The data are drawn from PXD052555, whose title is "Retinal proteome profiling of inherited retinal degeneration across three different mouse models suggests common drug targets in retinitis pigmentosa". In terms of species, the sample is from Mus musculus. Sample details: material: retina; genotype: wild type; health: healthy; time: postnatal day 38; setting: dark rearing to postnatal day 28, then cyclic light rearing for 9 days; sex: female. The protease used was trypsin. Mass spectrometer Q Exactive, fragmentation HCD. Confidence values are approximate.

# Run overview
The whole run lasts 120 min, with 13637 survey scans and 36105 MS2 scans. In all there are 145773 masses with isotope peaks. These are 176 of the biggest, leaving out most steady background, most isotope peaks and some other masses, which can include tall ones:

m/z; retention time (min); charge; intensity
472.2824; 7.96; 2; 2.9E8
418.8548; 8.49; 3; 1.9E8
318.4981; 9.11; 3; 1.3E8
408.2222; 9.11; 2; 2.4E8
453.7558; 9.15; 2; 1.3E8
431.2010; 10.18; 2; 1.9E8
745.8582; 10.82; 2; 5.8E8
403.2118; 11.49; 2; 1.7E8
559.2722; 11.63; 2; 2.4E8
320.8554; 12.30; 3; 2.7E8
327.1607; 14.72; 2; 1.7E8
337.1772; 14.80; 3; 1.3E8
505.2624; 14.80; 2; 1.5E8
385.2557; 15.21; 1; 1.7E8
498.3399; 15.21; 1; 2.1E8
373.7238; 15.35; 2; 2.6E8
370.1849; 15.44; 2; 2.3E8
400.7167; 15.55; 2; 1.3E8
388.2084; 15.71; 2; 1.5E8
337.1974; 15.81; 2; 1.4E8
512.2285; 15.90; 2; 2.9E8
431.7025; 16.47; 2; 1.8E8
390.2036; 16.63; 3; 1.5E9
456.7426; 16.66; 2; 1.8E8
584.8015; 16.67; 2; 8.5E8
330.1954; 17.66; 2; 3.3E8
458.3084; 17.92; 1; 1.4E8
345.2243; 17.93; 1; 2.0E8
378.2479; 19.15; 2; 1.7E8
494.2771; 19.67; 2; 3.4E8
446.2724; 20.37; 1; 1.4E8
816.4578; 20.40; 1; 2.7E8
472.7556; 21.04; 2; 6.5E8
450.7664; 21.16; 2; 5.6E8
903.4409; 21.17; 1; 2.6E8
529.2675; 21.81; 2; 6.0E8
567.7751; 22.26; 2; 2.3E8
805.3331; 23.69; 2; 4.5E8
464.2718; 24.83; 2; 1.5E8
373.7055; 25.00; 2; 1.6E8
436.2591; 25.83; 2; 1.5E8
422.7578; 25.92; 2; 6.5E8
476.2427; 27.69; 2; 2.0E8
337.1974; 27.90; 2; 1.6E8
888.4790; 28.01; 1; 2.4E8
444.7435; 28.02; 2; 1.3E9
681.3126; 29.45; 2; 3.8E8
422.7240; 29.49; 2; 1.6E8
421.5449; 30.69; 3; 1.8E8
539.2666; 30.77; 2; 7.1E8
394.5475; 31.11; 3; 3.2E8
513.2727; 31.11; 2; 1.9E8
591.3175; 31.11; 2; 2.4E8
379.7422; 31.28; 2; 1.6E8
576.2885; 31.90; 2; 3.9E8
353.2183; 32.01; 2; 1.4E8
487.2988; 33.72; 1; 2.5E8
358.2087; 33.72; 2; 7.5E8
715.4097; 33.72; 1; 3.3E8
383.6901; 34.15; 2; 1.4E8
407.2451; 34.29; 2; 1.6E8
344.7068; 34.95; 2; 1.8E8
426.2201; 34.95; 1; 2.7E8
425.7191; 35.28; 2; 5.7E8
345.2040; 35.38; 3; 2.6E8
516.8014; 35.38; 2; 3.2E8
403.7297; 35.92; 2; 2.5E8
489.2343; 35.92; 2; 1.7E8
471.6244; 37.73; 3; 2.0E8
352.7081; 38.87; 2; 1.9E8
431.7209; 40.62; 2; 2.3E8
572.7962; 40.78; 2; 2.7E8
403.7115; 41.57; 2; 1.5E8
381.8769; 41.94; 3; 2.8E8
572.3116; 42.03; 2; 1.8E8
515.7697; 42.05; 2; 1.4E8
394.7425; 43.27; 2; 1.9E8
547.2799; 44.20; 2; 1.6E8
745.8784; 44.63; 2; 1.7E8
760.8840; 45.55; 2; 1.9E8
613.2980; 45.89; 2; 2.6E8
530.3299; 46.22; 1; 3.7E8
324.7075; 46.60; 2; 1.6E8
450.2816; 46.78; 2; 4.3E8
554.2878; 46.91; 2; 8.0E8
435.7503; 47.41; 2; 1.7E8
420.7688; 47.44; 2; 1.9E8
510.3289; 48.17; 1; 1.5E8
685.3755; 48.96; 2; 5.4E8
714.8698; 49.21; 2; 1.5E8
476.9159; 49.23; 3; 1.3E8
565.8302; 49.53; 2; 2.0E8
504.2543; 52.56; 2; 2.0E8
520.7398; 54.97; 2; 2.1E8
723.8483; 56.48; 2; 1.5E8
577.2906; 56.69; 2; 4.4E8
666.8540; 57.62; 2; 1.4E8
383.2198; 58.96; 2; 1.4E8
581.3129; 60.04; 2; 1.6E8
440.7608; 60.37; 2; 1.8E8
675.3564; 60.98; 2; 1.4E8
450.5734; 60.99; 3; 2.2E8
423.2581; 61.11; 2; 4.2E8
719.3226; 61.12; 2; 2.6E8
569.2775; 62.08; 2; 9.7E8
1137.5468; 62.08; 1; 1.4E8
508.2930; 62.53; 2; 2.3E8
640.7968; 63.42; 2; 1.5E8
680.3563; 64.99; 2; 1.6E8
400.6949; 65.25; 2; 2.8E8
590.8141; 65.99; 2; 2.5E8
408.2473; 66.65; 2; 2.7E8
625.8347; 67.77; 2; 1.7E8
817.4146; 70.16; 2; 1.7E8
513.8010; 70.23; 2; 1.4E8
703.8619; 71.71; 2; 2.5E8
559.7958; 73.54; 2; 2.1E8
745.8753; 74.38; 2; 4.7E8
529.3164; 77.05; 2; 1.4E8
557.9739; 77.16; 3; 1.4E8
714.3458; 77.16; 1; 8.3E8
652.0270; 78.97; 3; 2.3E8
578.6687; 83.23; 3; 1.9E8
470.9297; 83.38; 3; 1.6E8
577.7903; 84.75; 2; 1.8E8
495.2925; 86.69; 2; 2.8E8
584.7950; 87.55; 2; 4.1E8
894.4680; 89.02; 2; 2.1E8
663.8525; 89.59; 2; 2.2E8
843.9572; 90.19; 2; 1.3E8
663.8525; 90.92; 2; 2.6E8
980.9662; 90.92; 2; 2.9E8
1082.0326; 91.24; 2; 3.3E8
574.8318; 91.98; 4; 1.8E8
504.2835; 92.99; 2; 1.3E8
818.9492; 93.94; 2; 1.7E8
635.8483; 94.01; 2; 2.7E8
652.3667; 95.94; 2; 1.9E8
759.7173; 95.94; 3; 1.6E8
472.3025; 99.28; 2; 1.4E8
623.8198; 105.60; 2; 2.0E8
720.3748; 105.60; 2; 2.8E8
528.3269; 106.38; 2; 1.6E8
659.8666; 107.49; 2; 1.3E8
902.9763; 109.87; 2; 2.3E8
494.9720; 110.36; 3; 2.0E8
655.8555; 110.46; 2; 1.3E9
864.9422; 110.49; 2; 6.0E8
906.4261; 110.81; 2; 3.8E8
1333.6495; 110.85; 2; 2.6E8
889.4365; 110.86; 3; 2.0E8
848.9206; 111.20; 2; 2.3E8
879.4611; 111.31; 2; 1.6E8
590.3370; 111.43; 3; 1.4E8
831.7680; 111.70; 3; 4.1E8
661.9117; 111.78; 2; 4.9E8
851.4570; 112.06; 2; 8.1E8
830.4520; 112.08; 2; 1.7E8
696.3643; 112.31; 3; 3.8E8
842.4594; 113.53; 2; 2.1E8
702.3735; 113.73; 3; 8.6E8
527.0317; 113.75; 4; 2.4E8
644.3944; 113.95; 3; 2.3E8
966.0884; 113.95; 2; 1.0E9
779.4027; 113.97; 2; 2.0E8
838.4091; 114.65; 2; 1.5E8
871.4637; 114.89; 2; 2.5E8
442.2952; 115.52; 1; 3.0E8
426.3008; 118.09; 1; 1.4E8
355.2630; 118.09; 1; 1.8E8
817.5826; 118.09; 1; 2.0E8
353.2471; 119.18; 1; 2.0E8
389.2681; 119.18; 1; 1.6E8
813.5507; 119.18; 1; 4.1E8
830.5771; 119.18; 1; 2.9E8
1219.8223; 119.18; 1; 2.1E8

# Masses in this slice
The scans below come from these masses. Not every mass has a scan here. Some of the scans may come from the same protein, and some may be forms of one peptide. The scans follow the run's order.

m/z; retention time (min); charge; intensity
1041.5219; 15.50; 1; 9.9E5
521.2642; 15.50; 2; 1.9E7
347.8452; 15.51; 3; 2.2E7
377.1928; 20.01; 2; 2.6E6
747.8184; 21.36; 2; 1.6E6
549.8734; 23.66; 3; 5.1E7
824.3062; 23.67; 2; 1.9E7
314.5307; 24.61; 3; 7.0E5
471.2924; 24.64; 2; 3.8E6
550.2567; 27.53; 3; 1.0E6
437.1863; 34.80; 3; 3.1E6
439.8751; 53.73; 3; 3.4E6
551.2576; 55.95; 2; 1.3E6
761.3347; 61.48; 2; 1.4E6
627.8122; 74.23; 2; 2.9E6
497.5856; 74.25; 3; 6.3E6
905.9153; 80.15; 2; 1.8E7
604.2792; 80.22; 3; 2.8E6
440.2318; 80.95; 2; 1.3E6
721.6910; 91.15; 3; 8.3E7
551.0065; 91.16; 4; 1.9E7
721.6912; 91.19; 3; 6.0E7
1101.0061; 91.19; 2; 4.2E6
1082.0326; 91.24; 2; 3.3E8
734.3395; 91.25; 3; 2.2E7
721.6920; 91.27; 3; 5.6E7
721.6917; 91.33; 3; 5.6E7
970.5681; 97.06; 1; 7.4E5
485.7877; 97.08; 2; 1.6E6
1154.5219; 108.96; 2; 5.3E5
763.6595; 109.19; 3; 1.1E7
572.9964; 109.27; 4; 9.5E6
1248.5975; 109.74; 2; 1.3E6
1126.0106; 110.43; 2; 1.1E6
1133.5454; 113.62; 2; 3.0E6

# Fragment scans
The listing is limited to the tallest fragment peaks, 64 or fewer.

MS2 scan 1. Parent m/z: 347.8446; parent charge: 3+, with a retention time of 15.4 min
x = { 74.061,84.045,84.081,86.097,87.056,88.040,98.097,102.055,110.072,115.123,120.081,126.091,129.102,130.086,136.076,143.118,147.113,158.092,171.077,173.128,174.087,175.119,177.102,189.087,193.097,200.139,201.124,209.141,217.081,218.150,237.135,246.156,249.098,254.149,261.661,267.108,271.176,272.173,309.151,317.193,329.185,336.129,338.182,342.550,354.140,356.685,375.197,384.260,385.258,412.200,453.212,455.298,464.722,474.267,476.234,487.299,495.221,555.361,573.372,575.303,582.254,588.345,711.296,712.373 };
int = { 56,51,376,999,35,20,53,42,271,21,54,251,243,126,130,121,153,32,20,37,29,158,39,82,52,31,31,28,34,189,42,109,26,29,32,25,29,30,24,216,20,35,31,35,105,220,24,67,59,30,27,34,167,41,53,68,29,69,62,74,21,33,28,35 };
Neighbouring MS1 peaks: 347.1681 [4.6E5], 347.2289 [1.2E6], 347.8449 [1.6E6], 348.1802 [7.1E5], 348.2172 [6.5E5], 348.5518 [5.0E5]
Peak identities:
m/z 74.061: y1++
m/z 84.045: immonium E-H2O
m/z 84.081: immonium K-NH3
m/z 86.097: immonium L/I
m/z 102.055: immonium E
m/z 110.072: immonium H
m/z 129.102: y1-H2O+
m/z 130.086: y1-NH3+
m/z 147.113: y1+
m/z 173.128: a2+
m/z 189.087: int(SE-CO)
m/z 200.139: y2-H2O+
m/z 201.124: b2+
m/z 209.141: int(HV-CO)
m/z 217.081: int(SE)
m/z 218.150: y2+
m/z 237.135: int(HV)
m/z 249.098: int(EH-H2O)
m/z 267.108: int(EH)
m/z 329.185: y3-H2O+
m/z 336.129: int(SEH-H2O)
m/z 354.140: int(SEH)
m/z 356.685: y6++
m/z 412.200: y7-H2O++
m/z 453.212: int(SEHV)
m/z 464.722: y8++
m/z 476.234: y4+
m/z 495.221: int(EHVE)
m/z 575.303: y5+
Top candidate: ISEHVEEAK (99%)
From: Syntaxin-3 (Stx3, Q64704)

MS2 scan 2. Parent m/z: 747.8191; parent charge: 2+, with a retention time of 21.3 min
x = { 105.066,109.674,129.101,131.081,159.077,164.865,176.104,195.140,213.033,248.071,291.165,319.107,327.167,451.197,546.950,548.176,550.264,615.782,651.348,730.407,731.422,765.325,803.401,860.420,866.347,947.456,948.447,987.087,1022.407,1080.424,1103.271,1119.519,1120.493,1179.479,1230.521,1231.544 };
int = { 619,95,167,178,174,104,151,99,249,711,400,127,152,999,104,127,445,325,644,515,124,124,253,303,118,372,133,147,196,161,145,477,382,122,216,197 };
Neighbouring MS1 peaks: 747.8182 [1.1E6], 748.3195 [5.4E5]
Peak identities:
m/z 129.101: y1-H2O+
m/z 248.071: b2+
m/z 291.165: y3+
m/z 451.197: y4+
m/z 548.176: b5+
m/z 550.264: y5+
m/z 615.782: y13-NH3++
m/z 803.401: y8+
m/z 860.420: y9+
m/z 947.456: y10+
m/z 1119.519: y12+
m/z 1230.521: y13-NH3+
Top candidate: SC(cam)QGDSGGPVVC(cam)SGK (99%)
From: Serine protease 1 (PRSS1, P00760, Bos taurus), a common contaminant

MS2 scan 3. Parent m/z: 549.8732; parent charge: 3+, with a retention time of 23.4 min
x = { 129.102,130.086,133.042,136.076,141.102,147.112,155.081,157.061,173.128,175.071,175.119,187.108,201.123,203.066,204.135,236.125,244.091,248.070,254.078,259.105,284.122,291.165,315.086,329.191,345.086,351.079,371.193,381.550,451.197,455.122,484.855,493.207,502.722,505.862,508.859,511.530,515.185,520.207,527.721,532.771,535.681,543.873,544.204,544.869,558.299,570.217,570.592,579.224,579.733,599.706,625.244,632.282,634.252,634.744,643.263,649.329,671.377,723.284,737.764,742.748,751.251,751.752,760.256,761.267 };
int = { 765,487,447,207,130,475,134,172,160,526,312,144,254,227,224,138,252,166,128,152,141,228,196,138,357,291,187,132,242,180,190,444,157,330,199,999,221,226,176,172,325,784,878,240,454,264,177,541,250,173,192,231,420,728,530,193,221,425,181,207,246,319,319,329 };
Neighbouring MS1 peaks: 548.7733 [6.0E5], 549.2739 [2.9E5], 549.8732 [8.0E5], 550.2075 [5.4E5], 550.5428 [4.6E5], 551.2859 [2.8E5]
Peak identities:
m/z 129.102: y1-H2O+
m/z 130.086: y1-NH3+
m/z 133.042: immonium C(cam)
m/z 147.112: y1+
m/z 175.071: a2+
m/z 187.108: y2-NH3+
m/z 203.066: b2+
m/z 204.135: y2+
m/z 291.165: y3+
m/z 345.086: b3-H2O+
m/z 451.197: y4+
m/z 511.530: y15+++
m/z 543.873: parent-H2O+++
m/z 544.204: parent-NH3+++
m/z 570.217: y12-H2O++
m/z 579.224: y12++
m/z 634.252: y13-H2O++
m/z 634.744: y13-NH3++
m/z 643.263: y13++
m/z 649.329: y6+
m/z 723.284: y14++
Top candidate: DSC(cam)QGDSGGPVVC(cam)SGK, carrying a calcium ion in place of two protons (+37.947 Da) at an undetermined site (90%)
From: Serine protease 1 (PRSS1, P00760, Bos taurus), a common contaminant

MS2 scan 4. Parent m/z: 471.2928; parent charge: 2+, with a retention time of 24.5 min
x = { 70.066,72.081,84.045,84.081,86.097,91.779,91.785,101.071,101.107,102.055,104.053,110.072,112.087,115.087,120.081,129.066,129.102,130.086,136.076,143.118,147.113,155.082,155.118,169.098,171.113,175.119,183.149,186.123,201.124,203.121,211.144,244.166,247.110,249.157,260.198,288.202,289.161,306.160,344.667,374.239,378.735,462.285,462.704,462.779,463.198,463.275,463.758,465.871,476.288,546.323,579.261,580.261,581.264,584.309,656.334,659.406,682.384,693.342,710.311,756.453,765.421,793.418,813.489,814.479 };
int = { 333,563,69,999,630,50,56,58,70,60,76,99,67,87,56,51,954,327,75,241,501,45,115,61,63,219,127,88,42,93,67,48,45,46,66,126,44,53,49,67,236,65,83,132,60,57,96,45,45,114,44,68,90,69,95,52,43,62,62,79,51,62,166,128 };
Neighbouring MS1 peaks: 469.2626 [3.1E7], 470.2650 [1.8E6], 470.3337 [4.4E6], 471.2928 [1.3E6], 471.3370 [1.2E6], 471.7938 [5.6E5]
Peak identities:
m/z 70.066: immonium P
m/z 84.081: immonium K-NH3
m/z 86.097: immonium L/I
m/z 101.107: a1+
m/z 129.102: y1-H2O+
m/z 130.086: y1-NH3+
m/z 147.113: y1+
m/z 169.098: b2-NH3+
m/z 186.123: b2+
m/z 260.198: y2+
m/z 374.239: y4+
m/z 378.735: y8++
m/z 462.285: parent-H2O++
m/z 462.779: parent-NH3++
m/z 546.323: y6+
m/z 659.406: y7+
m/z 682.384: b8+
m/z 756.453: y8+
m/z 813.489: y9+
Top candidate: KGPLATGGIK (99%)
From: Translation machinery-associated protein 7 (Tma7, Q8K003)

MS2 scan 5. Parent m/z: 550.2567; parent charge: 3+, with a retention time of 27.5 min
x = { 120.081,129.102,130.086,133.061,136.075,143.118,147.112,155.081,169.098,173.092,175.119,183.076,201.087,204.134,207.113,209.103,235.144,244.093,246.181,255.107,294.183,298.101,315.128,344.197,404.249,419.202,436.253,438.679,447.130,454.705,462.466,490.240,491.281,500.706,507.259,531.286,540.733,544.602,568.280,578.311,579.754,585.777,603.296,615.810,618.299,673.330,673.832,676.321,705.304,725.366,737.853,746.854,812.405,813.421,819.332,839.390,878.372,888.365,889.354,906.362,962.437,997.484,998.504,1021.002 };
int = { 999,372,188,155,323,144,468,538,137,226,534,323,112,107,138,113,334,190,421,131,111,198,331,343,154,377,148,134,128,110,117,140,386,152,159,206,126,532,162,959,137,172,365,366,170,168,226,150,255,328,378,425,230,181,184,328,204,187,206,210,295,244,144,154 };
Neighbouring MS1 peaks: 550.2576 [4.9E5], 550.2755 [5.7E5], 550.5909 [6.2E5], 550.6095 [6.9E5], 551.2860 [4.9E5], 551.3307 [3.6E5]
Peak identities:
m/z 120.081: immonium F
m/z 129.102: y1-H2O+
m/z 130.086: y1-NH3+
m/z 147.112: y1+
m/z 173.092: a2+
m/z 183.076: b2-H2O+
m/z 201.087: b2+
m/z 246.181: y2+
m/z 298.101: b3-H2O+
m/z 315.128: int(ADQ)
m/z 404.249: y4+
m/z 490.240: y10-H2O++
m/z 491.281: y5+
m/z 578.311: y6+
m/z 603.296: y12++
m/z 812.405: y8+
m/z 819.332: b8-H2O+
m/z 906.362: b9-H2O+
m/z 997.484: y10+
Top candidate: EADQAHGQSFSSSAVK (99%)
From: Transmembrane protein 201 (Tmem201, A2A8U2)

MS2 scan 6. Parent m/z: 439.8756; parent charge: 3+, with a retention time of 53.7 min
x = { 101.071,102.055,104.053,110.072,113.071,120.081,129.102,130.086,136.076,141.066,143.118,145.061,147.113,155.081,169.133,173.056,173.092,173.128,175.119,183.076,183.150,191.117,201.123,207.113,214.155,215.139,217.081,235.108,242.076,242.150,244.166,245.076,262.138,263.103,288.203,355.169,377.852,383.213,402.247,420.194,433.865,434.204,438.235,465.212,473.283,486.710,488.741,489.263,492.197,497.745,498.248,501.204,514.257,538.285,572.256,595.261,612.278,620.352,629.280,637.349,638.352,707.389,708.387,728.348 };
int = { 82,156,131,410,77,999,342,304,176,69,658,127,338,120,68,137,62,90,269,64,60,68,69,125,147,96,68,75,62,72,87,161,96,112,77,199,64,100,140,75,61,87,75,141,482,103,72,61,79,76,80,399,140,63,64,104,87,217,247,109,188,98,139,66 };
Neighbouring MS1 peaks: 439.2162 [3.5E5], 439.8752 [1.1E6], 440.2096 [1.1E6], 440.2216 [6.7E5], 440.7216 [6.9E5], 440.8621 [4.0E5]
Peak identities:
m/z 102.055: immonium E
m/z 110.072: immonium H
m/z 129.102: y1-H2O+
m/z 130.086: y1-NH3+
m/z 147.113: y1+
m/z 201.123: y2-NH3+
m/z 355.169: y7-H2O++
m/z 377.852: y11+++
m/z 433.865: parent-H2O+++
m/z 434.204: parent-NH3+++
m/z 488.741: y10-H2O++
m/z 492.197: b10-H2O++
m/z 497.745: y10++
m/z 498.248: y10++ isotope
m/z 501.204: b10++
Top candidate: GEHPGLSIGDVAK + a calcium ion in place of two protons (+37.947 Da) (site open) (30%)
From: High mobility group protein B1 (Hmgb1, P63158), if the peptide is right

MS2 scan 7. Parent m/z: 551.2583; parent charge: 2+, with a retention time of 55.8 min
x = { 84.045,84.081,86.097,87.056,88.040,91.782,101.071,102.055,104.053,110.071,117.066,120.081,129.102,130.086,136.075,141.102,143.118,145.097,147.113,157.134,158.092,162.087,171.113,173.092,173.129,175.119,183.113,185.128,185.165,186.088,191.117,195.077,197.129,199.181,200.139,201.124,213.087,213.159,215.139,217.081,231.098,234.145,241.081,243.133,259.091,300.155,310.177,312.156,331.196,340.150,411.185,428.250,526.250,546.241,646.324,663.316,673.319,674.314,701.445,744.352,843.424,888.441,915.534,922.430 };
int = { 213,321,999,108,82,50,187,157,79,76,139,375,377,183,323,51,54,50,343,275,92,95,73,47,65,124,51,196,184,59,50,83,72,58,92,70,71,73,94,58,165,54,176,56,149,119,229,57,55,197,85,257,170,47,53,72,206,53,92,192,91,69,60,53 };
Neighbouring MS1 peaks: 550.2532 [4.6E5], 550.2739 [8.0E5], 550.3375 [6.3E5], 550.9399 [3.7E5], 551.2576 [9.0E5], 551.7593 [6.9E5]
Peak identities:
m/z 84.045: immonium E-H2O
m/z 84.081: immonium K-NH3
m/z 102.055: a1+
m/z 120.081: immonium F
m/z 129.102: y1-H2O+
m/z 130.086: y1-NH3+
m/z 136.075: immonium Y
m/z 147.113: y1+
m/z 231.098: a2+
m/z 241.081: b2-H2O+
m/z 259.091: b2+
m/z 300.155: int(EVA)
m/z 310.177: y2+
m/z 340.150: b3-H2O+
m/z 411.185: b4-H2O+
m/z 526.250: y4+
m/z 673.319: y5+
m/z 744.352: y6+
m/z 843.424: y7+
Top candidate: EEVAFSEYK (99%)
From: Microtubule-associated protein 2 (Map2, P20357)

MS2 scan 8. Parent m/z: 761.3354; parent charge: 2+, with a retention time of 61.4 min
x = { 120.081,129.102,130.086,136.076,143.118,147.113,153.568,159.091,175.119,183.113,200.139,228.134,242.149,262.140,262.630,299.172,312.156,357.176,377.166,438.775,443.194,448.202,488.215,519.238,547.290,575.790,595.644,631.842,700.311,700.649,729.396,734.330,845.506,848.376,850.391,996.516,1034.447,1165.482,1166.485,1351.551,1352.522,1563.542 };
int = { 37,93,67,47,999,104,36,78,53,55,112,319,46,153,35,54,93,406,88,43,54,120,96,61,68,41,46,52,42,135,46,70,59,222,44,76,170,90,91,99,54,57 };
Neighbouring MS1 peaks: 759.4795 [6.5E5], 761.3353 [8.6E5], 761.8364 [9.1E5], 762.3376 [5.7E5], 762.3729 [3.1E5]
Peak identities:
m/z 129.102: y1-H2O+
m/z 130.086: y1-NH3+
m/z 143.118: a1+
m/z 147.113: y1+
m/z 159.091: immonium W
m/z 200.139: a2+
m/z 228.134: b2+
m/z 262.140: y2+
m/z 357.176: b3+
m/z 377.166: y3+
m/z 448.202: y4+
m/z 488.215: b4+
m/z 519.238: y5+
m/z 734.330: y7+
m/z 848.376: y8+
m/z 1034.447: y9+
m/z 1165.482: y10+
m/z 1166.485: y10+ isotope
m/z 1351.551: y12+
Top candidate: (cam)-LGEMWNNTAADDK (90%)
From: High mobility group protein B1 (Hmgb1, P63158)

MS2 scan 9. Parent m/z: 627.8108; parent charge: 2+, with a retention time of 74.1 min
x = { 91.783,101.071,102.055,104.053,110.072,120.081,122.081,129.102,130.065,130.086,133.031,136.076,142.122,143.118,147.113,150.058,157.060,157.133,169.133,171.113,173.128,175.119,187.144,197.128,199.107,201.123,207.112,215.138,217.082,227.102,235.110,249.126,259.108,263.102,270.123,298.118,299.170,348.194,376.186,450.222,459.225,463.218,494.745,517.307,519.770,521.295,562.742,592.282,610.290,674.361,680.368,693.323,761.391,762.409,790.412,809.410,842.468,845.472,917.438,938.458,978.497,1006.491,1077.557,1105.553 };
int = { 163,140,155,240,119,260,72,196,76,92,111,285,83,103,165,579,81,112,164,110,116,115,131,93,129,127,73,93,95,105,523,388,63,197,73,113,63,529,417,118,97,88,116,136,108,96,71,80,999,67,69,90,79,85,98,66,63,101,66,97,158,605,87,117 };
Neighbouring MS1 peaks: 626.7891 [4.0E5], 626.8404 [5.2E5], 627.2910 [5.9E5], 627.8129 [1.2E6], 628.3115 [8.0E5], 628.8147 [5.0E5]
Peak identities:
m/z 101.071: immonium Q
m/z 104.053: immonium M
m/z 120.081: immonium F
m/z 150.058: y1+
m/z 217.082: b2+
m/z 249.126: y2+
m/z 459.225: b8-H2O++
m/z 494.745: b9-H2O++
m/z 519.770: y9++
m/z 761.391: b6+
m/z 917.438: b8-H2O+
m/z 978.497: a9+
m/z 1006.491: b9+
m/z 1105.553: b10+
Top candidate: TDLRFQSSAVM (50%)
From: Histone H3.1 (H3c1, P68433) (or a close relative), if the peptide is right

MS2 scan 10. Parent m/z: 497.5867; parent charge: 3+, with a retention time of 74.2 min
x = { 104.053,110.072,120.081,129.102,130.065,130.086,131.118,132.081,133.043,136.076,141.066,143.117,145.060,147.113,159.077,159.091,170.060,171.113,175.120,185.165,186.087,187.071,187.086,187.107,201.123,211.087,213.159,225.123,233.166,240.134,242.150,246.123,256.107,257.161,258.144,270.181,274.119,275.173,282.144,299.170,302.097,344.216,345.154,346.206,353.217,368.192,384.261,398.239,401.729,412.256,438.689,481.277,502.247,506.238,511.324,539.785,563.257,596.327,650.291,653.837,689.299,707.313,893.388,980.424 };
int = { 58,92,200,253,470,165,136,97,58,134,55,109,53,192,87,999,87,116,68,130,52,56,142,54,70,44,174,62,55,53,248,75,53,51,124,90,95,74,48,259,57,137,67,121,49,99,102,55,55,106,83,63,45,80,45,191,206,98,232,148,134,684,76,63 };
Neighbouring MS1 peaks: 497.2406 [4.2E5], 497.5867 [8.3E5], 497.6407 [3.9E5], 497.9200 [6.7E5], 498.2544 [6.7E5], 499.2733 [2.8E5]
Peak identities:
m/z 129.102: y1-H2O+
m/z 130.086: y1-NH3+
m/z 133.043: immonium C(cam)
m/z 143.117: int(GI-CO)
m/z 145.060: int(GS)
m/z 147.113: y1+
m/z 159.091: immonium W
m/z 171.113: int(GI)
m/z 185.165: int(IV-CO)
m/z 186.087: int(QG)
m/z 187.107: int(VS)
m/z 213.159: int(IV)
m/z 225.123: b2-NH3+
m/z 242.150: b2+
m/z 246.123: int(SW-CO)
m/z 256.107: int(SW-H2O)
m/z 257.161: y2-H2O+
m/z 258.144: y2-NH3+
m/z 270.181: int(GIV)
m/z 274.119: int(SW)
m/z 275.173: y2+
m/z 282.144: b3-NH3+
m/z 299.170: b3+
m/z 345.154: y7-H2O++
m/z 346.206: y3+
m/z 384.261: a4+
m/z 398.239: int(QGIV)
m/z 412.256: b4+
m/z 438.689: y8-NH3++
m/z 506.238: y4+
m/z 511.324: b5+
m/z 563.257: y5+
m/z 650.291: y6+
m/z 689.299: y7-H2O+
m/z 707.313: y7+
m/z 893.388: y8+
m/z 980.424: y9+
Top candidate: LQGIVSWGSGC(cam)AQK (99%)
From: Serine protease 1 (PRSS1, P00760, Bos taurus), a common contaminant

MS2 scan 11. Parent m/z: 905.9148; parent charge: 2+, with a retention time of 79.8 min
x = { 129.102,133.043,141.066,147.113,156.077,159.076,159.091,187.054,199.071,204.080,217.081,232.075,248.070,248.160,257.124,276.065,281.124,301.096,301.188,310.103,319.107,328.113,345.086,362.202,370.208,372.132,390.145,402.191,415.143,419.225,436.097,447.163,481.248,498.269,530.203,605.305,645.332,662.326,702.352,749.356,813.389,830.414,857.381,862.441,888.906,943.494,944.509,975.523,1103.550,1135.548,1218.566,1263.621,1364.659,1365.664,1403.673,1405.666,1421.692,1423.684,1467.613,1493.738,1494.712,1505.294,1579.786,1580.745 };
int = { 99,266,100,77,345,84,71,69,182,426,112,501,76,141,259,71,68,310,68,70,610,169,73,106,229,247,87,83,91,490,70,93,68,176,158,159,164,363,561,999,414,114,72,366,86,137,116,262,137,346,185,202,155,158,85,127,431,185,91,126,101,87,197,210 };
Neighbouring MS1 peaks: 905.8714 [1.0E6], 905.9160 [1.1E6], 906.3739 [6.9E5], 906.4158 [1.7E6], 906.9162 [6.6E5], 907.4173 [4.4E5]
Peak identities:
m/z 129.102: y1-H2O+
m/z 133.043: a1+
m/z 141.066: int(AS-H2O)
m/z 147.113: y1+
m/z 159.076: int(AS)
m/z 159.091: immonium W
m/z 204.080: a2+
m/z 232.075: b2+
m/z 248.160: y2+
m/z 301.096: b3-H2O+
m/z 319.107: b3+
m/z 362.202: y3+
m/z 372.132: b4-H2O+
m/z 390.145: b4+
m/z 419.225: y4+
m/z 447.163: b5+
m/z 530.203: b6-H2O+
m/z 605.305: y5+
m/z 662.326: y6+
m/z 749.356: y7+
m/z 862.441: y8+
m/z 975.523: y9+
m/z 1135.548: y10+
m/z 1263.621: y11+
m/z 1364.659: y12+
m/z 1365.664: y12+ isotope
m/z 1403.673: y13-H2O+
m/z 1421.692: y13+
Top candidate: C(cam)ASAGTQC(cam)LISGWGNTK (99%)
From: Serine protease 1 (PRSS1, P00760, Bos taurus), a common contaminant

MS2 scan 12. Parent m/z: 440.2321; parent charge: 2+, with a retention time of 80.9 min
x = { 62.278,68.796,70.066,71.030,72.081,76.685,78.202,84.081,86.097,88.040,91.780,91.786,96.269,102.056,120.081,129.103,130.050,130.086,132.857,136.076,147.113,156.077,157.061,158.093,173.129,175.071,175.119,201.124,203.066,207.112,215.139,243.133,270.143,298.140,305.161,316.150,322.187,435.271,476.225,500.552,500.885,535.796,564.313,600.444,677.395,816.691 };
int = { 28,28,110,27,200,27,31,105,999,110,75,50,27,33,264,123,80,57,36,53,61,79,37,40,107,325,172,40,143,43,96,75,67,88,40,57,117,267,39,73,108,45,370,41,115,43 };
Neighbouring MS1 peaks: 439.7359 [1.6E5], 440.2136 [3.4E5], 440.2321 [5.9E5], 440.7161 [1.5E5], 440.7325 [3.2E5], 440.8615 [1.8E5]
Peak identities:
m/z 86.097: immonium L/I
m/z 88.040: a1+
m/z 102.056: immonium E
m/z 120.081: immonium F
m/z 158.093: y1-NH3+
m/z 173.129: int(SL-CO)
m/z 175.071: a2+
m/z 175.119: y1+
m/z 201.124: int(SL)
m/z 203.066: b2+
m/z 215.139: int(LE-CO)
m/z 243.133: int(LE)
m/z 298.140: b3-H2O+
m/z 305.161: y2-NH3+
m/z 316.150: b3+
m/z 322.187: y2+
m/z 435.271: y3+
m/z 564.313: y4+
m/z 677.395: y5+
Top candidate: DSLELFR (99%)
From: 26S proteasome non-ATPase regulatory subunit 5 (Psmd5, Q8BJY1)

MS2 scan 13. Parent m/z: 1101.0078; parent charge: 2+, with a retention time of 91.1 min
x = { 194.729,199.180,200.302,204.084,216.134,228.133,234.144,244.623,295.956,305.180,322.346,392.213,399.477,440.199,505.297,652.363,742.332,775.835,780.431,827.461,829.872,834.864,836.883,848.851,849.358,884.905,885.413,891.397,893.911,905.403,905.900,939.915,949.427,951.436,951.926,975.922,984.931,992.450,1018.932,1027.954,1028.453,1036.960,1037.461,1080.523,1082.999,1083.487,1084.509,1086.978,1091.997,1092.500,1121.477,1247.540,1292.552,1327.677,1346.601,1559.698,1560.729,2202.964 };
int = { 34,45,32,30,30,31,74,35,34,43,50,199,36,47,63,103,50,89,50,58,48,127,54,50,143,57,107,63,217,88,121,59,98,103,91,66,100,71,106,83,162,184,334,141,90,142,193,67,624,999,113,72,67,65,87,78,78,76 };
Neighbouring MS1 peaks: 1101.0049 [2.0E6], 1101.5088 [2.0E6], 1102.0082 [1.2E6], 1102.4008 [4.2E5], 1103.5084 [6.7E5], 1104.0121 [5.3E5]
Peak identities:
m/z 216.134: y2-H2O+
m/z 228.133: int(NI)
m/z 234.144: y2+
m/z 305.180: y3+
m/z 392.213: y4+
m/z 505.297: y5+
m/z 652.363: y6+
m/z 780.431: y7+
m/z 884.905: y16-H2O++
m/z 885.413: y16-NH3++
m/z 893.911: y16++
m/z 951.436: y17++
m/z 1080.523: y10+
m/z 1091.997: parent-H2O++
m/z 1092.500: parent-NH3++
m/z 1121.477: b10+
m/z 1247.540: y11+
m/z 1292.552: b12+
m/z 1346.601: y12+
m/z 1559.698: y14+
Top candidate: LGEDNINVVEGNEQFISASK with a potassium ion in place of a proton (+37.956 Da) (unlocalised) (90%)
From: Serine protease 1 (PRSS1, P00760, Bos taurus), a common contaminant

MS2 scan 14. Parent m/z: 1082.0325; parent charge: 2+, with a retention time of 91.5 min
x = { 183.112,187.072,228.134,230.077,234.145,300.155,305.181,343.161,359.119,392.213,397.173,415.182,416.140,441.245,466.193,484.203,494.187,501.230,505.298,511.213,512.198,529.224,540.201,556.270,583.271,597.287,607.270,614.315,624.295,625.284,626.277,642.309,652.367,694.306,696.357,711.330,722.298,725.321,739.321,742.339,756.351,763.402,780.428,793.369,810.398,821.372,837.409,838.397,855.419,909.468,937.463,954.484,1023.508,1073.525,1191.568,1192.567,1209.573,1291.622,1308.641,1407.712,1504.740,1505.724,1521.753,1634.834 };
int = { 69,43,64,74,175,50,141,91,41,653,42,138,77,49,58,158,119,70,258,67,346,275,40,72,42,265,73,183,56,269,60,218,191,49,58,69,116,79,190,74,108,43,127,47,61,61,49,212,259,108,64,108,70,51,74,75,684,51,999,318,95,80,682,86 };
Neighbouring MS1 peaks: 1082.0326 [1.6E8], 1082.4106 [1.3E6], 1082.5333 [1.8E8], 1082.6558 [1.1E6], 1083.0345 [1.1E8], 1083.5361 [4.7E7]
Against scan 13, this peptide measures about 37.95 Da lighter. The peaks in common include scan 13's y2+, y3+, y4+, y5+, y6+ and y7+. Moved by the same mass: that scan's y11+ to 1209.573, y12+ to 1308.641, y14+ to 1521.753.
Peak identities:
m/z 187.072: int(GE)
m/z 228.134: int(NI)
m/z 230.077: int(DN)
m/z 234.145: y2+
m/z 300.155: b3+
m/z 305.181: y3+
m/z 343.161: int(DNI)
m/z 359.119: int(EDN)
m/z 392.213: y4+
m/z 397.173: b4-H2O+
m/z 415.182: b4+
m/z 416.140: int(GEDN)
m/z 441.245: int(NINV)
m/z 501.230: a5+
m/z 505.298: y5+
m/z 511.213: b5-H2O+
m/z 512.198: b5-NH3+
m/z 529.224: b5+
m/z 614.315: a6+
m/z 624.295: b6-H2O+
m/z 625.284: b6-NH3+
m/z 642.309: b6+
m/z 652.367: y6+
m/z 739.321: b7-NH3+
m/z 756.351: b7+
m/z 763.402: y7-NH3+
m/z 780.428: y7+
m/z 837.409: b8-H2O+
m/z 838.397: b8-NH3+
m/z 855.419: b8+
m/z 909.468: y8+
m/z 937.463: b9-NH3+
m/z 954.484: b9+
m/z 1023.508: y9+
m/z 1073.525: parent-NH3++
m/z 1191.568: y11-H2O+
m/z 1192.567: y11-H2O+ isotope
m/z 1209.573: y11+
m/z 1291.622: y12-NH3+
m/z 1308.641: y12+
m/z 1407.712: y13+
m/z 1521.753: y14+
m/z 1634.834: y15+
Top candidate: LGEDNINVVEGNEQFISASK (99%)
From: Serine protease 1 (PRSS1, P00760, Bos taurus), a common contaminant

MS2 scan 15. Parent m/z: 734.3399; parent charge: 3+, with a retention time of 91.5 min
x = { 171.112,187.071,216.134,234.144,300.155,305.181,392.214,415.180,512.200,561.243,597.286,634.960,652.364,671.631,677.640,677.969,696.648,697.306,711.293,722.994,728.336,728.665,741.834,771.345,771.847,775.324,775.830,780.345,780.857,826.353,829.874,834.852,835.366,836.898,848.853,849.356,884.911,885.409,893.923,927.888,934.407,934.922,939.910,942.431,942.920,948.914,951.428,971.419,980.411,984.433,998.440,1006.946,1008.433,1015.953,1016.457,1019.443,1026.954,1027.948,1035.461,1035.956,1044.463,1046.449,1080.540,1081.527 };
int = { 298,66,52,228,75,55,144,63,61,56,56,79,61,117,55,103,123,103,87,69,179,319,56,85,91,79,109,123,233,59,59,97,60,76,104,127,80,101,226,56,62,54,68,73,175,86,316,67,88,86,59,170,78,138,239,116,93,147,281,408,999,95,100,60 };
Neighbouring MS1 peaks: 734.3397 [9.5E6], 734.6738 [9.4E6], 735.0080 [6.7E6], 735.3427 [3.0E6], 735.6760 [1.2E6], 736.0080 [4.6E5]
Compared with scan 14, this peptide measures about 37.95 Da heavier. Shared peaks include that scan's b3+, b4+, y2+, y3+, y4+ and y6+.
Peak identities:
m/z 171.112: b2+
m/z 187.071: int(GE)
m/z 216.134: y2-H2O+
m/z 234.144: y2+
m/z 300.155: b3+
m/z 305.181: y3+
m/z 392.214: y4+
m/z 415.180: b4+
m/z 512.200: b5-NH3+
m/z 652.364: y6+
m/z 677.640: y18+++
m/z 677.969: y18+++ isotope
m/z 696.648: y19+++
m/z 728.336: parent-H2O+++
m/z 728.665: parent-NH3+++
m/z 771.345: y14-H2O++
m/z 771.847: y14-NH3++
m/z 780.345: y14++
m/z 836.898: y15++
m/z 884.911: y16-H2O++
m/z 885.409: y16-NH3++
m/z 893.923: y16++
m/z 942.431: y17-H2O++
m/z 942.920: y17-NH3++
m/z 951.428: y17++
m/z 1006.946: y18-H2O++
m/z 1015.953: y18++
m/z 1016.457: y18++ isotope
m/z 1035.461: y19-H2O++
m/z 1035.956: y19-NH3++
m/z 1044.463: y19++
m/z 1080.540: y10+
Top candidate: LGEDNINVVEGNEQFISASK plus a calcium ion in place of two protons (+37.947 Da), site not determined (90%)
From: Serine protease 1 (PRSS1, P00760, Bos taurus), a common contaminant

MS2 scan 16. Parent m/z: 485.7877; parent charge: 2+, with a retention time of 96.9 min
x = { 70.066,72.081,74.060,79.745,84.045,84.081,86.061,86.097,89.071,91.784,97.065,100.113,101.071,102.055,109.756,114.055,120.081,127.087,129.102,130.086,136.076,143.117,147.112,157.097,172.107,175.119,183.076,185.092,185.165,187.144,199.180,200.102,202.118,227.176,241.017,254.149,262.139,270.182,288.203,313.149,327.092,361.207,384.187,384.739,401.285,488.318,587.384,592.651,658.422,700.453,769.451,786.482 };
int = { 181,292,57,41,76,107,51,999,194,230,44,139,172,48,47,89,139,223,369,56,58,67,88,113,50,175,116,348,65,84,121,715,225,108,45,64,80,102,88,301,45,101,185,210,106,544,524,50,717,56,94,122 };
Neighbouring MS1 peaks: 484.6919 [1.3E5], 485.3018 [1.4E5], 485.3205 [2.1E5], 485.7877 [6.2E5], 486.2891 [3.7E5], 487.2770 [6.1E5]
Peak identities:
m/z 72.081: immonium V
m/z 84.045: immonium Q-NH3
m/z 86.061: a1+
m/z 86.097: immonium L/I
m/z 101.071: immonium Q
m/z 114.055: b1+
m/z 157.097: a2+
m/z 172.107: int(AQ-CO)
m/z 175.119: y1+
m/z 185.092: b2+
m/z 199.180: int(LL-CO)
m/z 200.102: int(AQ)
m/z 227.176: int(LL)
m/z 288.203: y2+
m/z 313.149: b3+
m/z 384.187: b4+
m/z 384.739: y7-H2O++
m/z 401.285: y3+
m/z 488.318: y4+
m/z 587.384: y5+
m/z 658.422: y6+
m/z 769.451: y7-NH3+
m/z 786.482: y7+
Top candidate: (ac)-AAQAVSLLR (99%)
From: 26S proteasome non-ATPase regulatory subunit 5 (Psmd5, Q8BJY1)

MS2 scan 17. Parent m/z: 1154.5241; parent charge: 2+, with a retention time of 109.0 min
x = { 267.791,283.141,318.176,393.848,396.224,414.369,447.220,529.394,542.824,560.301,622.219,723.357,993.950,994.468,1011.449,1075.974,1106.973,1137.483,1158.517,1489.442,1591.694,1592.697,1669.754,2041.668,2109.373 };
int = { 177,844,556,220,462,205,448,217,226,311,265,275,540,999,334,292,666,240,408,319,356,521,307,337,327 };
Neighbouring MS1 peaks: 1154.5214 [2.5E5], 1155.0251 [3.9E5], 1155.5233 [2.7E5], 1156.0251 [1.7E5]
Peak identities: -
Top candidate: not identified

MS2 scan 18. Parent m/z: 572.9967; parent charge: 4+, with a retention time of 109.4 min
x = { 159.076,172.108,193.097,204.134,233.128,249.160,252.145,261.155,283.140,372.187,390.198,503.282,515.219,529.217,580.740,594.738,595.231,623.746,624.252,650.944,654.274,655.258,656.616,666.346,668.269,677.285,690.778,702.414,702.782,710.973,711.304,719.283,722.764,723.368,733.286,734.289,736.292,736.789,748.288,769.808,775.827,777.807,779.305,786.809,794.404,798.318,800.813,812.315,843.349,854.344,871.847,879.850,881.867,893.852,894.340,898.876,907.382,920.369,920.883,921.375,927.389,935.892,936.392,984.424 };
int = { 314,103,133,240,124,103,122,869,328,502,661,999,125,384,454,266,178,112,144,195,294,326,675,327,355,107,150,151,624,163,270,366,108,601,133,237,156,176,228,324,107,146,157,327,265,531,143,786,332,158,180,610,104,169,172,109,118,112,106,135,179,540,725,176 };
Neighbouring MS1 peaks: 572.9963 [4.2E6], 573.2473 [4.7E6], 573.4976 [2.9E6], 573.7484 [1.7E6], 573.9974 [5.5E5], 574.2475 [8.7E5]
Peak identities: -
Top candidate: no confident match

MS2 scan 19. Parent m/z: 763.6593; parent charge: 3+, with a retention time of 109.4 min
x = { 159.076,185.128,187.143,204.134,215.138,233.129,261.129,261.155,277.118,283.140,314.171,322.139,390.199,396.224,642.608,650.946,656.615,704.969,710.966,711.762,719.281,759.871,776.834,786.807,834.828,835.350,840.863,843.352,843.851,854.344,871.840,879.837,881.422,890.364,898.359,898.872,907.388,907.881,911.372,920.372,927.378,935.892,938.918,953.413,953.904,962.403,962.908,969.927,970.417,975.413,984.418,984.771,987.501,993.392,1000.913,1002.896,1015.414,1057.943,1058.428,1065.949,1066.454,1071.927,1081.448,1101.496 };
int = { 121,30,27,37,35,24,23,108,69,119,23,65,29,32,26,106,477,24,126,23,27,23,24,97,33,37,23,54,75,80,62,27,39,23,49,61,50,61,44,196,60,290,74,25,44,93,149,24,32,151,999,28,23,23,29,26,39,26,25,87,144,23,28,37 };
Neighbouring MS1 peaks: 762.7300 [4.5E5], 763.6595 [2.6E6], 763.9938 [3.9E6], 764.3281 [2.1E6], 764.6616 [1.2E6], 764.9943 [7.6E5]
Peak identities: -
Top candidate: none found

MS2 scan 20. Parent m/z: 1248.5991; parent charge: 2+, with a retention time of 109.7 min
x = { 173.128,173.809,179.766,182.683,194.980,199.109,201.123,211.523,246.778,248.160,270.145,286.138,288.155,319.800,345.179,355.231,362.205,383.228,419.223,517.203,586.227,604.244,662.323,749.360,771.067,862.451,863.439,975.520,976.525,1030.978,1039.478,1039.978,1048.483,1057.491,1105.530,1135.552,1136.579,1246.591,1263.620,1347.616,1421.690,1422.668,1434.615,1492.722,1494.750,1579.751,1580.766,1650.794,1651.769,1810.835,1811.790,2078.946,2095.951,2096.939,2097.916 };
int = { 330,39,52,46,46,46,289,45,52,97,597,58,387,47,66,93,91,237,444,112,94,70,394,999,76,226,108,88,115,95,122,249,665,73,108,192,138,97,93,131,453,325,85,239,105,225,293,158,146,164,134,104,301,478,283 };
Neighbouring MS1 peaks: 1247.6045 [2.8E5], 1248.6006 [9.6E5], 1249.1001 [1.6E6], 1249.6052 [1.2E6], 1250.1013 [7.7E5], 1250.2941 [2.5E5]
Relative to scan 11, this peptide measures about 685.37 Da heavier. Shared peaks include scan 11's y4+, y6+, y7+, y8+, y9+, y10+, y11+ and y13+.
Peak identities:
m/z 173.128: a2+
m/z 199.109: int(PT)
m/z 201.123: b2+
m/z 248.160: y2+
m/z 270.145: b3-H2O+
m/z 286.138: int(PTS)
m/z 288.155: b3+
m/z 345.179: y3-NH3+
m/z 362.205: y3+
m/z 383.228: b4-H2O+
m/z 419.223: y4+
m/z 662.323: y6+
m/z 749.360: y7+
m/z 862.451: y8+
m/z 975.520: y9+
m/z 1039.478: y20-H2O++
m/z 1039.978: y20-NH3++
m/z 1048.483: y20++
m/z 1057.491: b11-H2O+
m/z 1135.552: y10+
m/z 1246.591: y11-NH3+
m/z 1263.620: y11+
m/z 1347.616: y12-NH3+
m/z 1421.690: y13+
m/z 1492.722: y14+
m/z 1579.751: y15+
m/z 1580.766: y15+ isotope
m/z 1650.794: y16+
m/z 1810.835: y17+
m/z 2078.946: y20-NH3+
m/z 2095.951: y20+
m/z 2096.939: y20+ isotope
Top candidate: SISLPTSC(cam)ASAGTQC(cam)LISGWGNTK (99%)
From: Serine protease 1 (PRSS1, P00760, Bos taurus), a common contaminant

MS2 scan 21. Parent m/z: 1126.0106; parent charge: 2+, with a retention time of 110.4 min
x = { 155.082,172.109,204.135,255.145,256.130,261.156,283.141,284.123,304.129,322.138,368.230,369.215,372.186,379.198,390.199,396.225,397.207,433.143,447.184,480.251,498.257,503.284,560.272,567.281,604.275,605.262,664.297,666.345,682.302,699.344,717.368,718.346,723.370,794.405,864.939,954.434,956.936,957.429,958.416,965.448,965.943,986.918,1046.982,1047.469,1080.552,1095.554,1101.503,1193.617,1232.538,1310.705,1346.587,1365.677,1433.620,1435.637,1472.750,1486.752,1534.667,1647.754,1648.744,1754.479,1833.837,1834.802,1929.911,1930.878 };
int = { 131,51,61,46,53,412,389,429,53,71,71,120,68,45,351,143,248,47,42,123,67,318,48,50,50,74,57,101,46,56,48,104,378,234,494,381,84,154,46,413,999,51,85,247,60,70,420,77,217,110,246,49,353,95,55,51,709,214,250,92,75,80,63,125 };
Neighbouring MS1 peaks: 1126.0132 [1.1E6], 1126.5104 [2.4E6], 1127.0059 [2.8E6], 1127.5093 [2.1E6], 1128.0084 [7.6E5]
Peak identities:
m/z 155.082: int(PG)
m/z 204.135: y2+
m/z 261.156: y3+
m/z 283.141: int(PGQ)
m/z 304.129: b3-H2O+
m/z 322.138: b3+
m/z 372.186: y4-H2O+
m/z 390.199: y4+
m/z 396.225: int(PGQI)
m/z 503.284: y5+
m/z 604.275: b6+
m/z 666.345: y6+
m/z 699.344: b7-H2O+
m/z 723.370: y7+
m/z 794.405: y8+
m/z 954.434: y9+
m/z 956.936: y18-NH3++
m/z 965.448: y18++
m/z 1046.982: y19++
m/z 1101.503: y10+
m/z 1232.538: y11+
m/z 1346.587: y12+
m/z 1433.620: y13+
m/z 1534.667: y14+
m/z 1647.754: y15+
m/z 1648.744: y15+ isotope
Top candidate: SAYPGQITSNMFC(cam)AGYLEGGK (99%)
From: Serine protease 1 (PRSS1, P00760, Bos taurus), a common contaminant

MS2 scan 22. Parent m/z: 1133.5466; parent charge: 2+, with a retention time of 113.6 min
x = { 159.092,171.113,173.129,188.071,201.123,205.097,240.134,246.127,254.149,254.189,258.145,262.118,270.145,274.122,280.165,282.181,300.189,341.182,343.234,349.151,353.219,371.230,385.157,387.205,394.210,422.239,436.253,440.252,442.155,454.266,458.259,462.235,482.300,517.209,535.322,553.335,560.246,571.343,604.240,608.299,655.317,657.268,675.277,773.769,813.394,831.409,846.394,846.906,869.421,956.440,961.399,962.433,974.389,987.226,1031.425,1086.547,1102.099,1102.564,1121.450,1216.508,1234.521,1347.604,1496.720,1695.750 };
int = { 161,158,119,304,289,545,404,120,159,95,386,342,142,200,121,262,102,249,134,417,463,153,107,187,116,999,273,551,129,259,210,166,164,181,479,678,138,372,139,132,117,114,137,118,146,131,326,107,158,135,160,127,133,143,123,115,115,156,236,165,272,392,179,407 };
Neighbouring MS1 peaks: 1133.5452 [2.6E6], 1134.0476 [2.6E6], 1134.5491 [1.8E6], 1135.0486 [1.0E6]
Peak identities:
m/z 159.092: immonium W
m/z 171.113: b2+
m/z 205.097: y1+
m/z 240.134: b3-H2O+
m/z 258.145: b3+
m/z 262.118: y2+
m/z 343.234: a4+
m/z 349.151: y3+
m/z 353.219: b4-H2O+
m/z 371.230: b4+
m/z 387.205: int(C(cam)LI)
m/z 440.252: b5-H2O+
m/z 458.259: b5+
m/z 462.235: y4+
m/z 517.209: int(PTSC(cam)A)
m/z 553.335: b6-H2O+
m/z 571.343: b6+
m/z 604.240: int(PTSC(cam)AS)
m/z 1695.750: y16+
Top candidate: VASISLPTSC(cam)ASAGTQC(cam)LISGW (90%)
From: Serine protease 1 (PRSS1, P00760, Bos taurus), a common contaminant

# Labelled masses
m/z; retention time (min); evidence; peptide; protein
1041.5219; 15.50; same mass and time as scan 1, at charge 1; ISEHVEEAK; Stx3
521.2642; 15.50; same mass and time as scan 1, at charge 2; ISEHVEEAK; Stx3
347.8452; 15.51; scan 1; ISEHVEEAK; Stx3
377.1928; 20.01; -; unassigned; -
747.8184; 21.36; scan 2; SC(cam)QGDSGGPVVC(cam)SGK; PRSS1 of Bos taurus, a contaminant
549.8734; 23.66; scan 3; DSC(cam)QGDSGGPVVC(cam)SGK + a calcium ion in place of two protons (+37.947 Da) (site open); PRSS1 of Bos taurus, a contaminant
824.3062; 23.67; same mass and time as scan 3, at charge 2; DSC(cam)QGDSGGPVVC(cam)SGK plus a calcium ion in place of two protons (+37.947 Da), site not determined; PRSS1 of Bos taurus, a contaminant
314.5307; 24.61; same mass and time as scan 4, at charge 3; KGPLATGGIK; Tma7
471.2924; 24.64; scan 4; KGPLATGGIK; Tma7
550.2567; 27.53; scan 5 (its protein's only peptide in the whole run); EADQAHGQSFSSSAVK; Tmem201 (rests on one peptide)
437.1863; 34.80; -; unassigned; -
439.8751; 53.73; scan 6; GEHPGLSIGDVAK plus a calcium ion in place of two protons (+37.947 Da), site not determined (only a guess); Hmgb1, if the peptide is right
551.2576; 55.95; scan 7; EEVAFSEYK; Map2
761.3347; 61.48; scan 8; (cam)-LGEMWNNTAADDK; Hmgb1
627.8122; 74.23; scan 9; TDLRFQSSAVM (uncertain); H3c1 (or a close relative), if the peptide is right
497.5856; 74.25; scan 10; LQGIVSWGSGC(cam)AQK; PRSS1 of Bos taurus, a contaminant
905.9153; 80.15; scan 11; C(cam)ASAGTQC(cam)LISGWGNTK; PRSS1 of Bos taurus, a contaminant
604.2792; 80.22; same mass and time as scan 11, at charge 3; C(cam)ASAGTQC(cam)LISGWGNTK; PRSS1 of Bos taurus, a contaminant
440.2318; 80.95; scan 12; DSLELFR; Psmd5
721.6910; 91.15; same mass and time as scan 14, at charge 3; LGEDNINVVEGNEQFISASK; PRSS1 of Bos taurus, a contaminant
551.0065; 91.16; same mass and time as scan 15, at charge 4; LGEDNINVVEGNEQFISASK + a calcium ion in place of two protons (+37.947 Da) (site open); PRSS1 of Bos taurus, a contaminant
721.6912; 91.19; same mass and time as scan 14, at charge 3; LGEDNINVVEGNEQFISASK; PRSS1 of Bos taurus, a contaminant
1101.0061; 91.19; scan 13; LGEDNINVVEGNEQFISASK plus a potassium ion in place of a proton (+37.956 Da), site not determined; PRSS1 of Bos taurus, a contaminant
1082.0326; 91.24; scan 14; LGEDNINVVEGNEQFISASK; PRSS1 of Bos taurus, a contaminant
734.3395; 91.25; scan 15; LGEDNINVVEGNEQFISASK, carrying a calcium ion in place of two protons (+37.947 Da) at an undetermined site; PRSS1 of Bos taurus, a contaminant
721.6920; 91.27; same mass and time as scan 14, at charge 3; LGEDNINVVEGNEQFISASK; PRSS1 of Bos taurus, a contaminant
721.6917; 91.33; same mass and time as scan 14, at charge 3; LGEDNINVVEGNEQFISASK; PRSS1 of Bos taurus, a contaminant
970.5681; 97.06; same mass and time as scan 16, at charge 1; (ac)-AAQAVSLLR; Psmd5
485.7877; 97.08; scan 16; (ac)-AAQAVSLLR; Psmd5
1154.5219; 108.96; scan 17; unassigned; -
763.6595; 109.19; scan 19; unassigned; -
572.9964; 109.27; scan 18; unassigned; -
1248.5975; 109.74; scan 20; SISLPTSC(cam)ASAGTQC(cam)LISGWGNTK; PRSS1 of Bos taurus, a contaminant
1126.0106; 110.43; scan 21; SAYPGQITSNMFC(cam)AGYLEGGK; PRSS1 of Bos taurus, a contaminant
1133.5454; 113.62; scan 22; VASISLPTSC(cam)ASAGTQC(cam)LISGW; PRSS1 of Bos taurus, a contaminant

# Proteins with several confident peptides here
- Scans 2, 3, 10, 11, 13, 14, 15, 20, 21 and 22: 8 peptides of Serine protease 1 (PRSS1, P00760, Bos taurus), a common contaminant. These scans cover residues 73-92, 123-148 and 173-223 of its 246 residues.
- Scans 12 and 16: 2 peptides of 26S proteasome non-ATPase regulatory subunit 5 (Psmd5, Q8BJY1). These scans cover residues 2-10 and 394-400 of its 504 residues.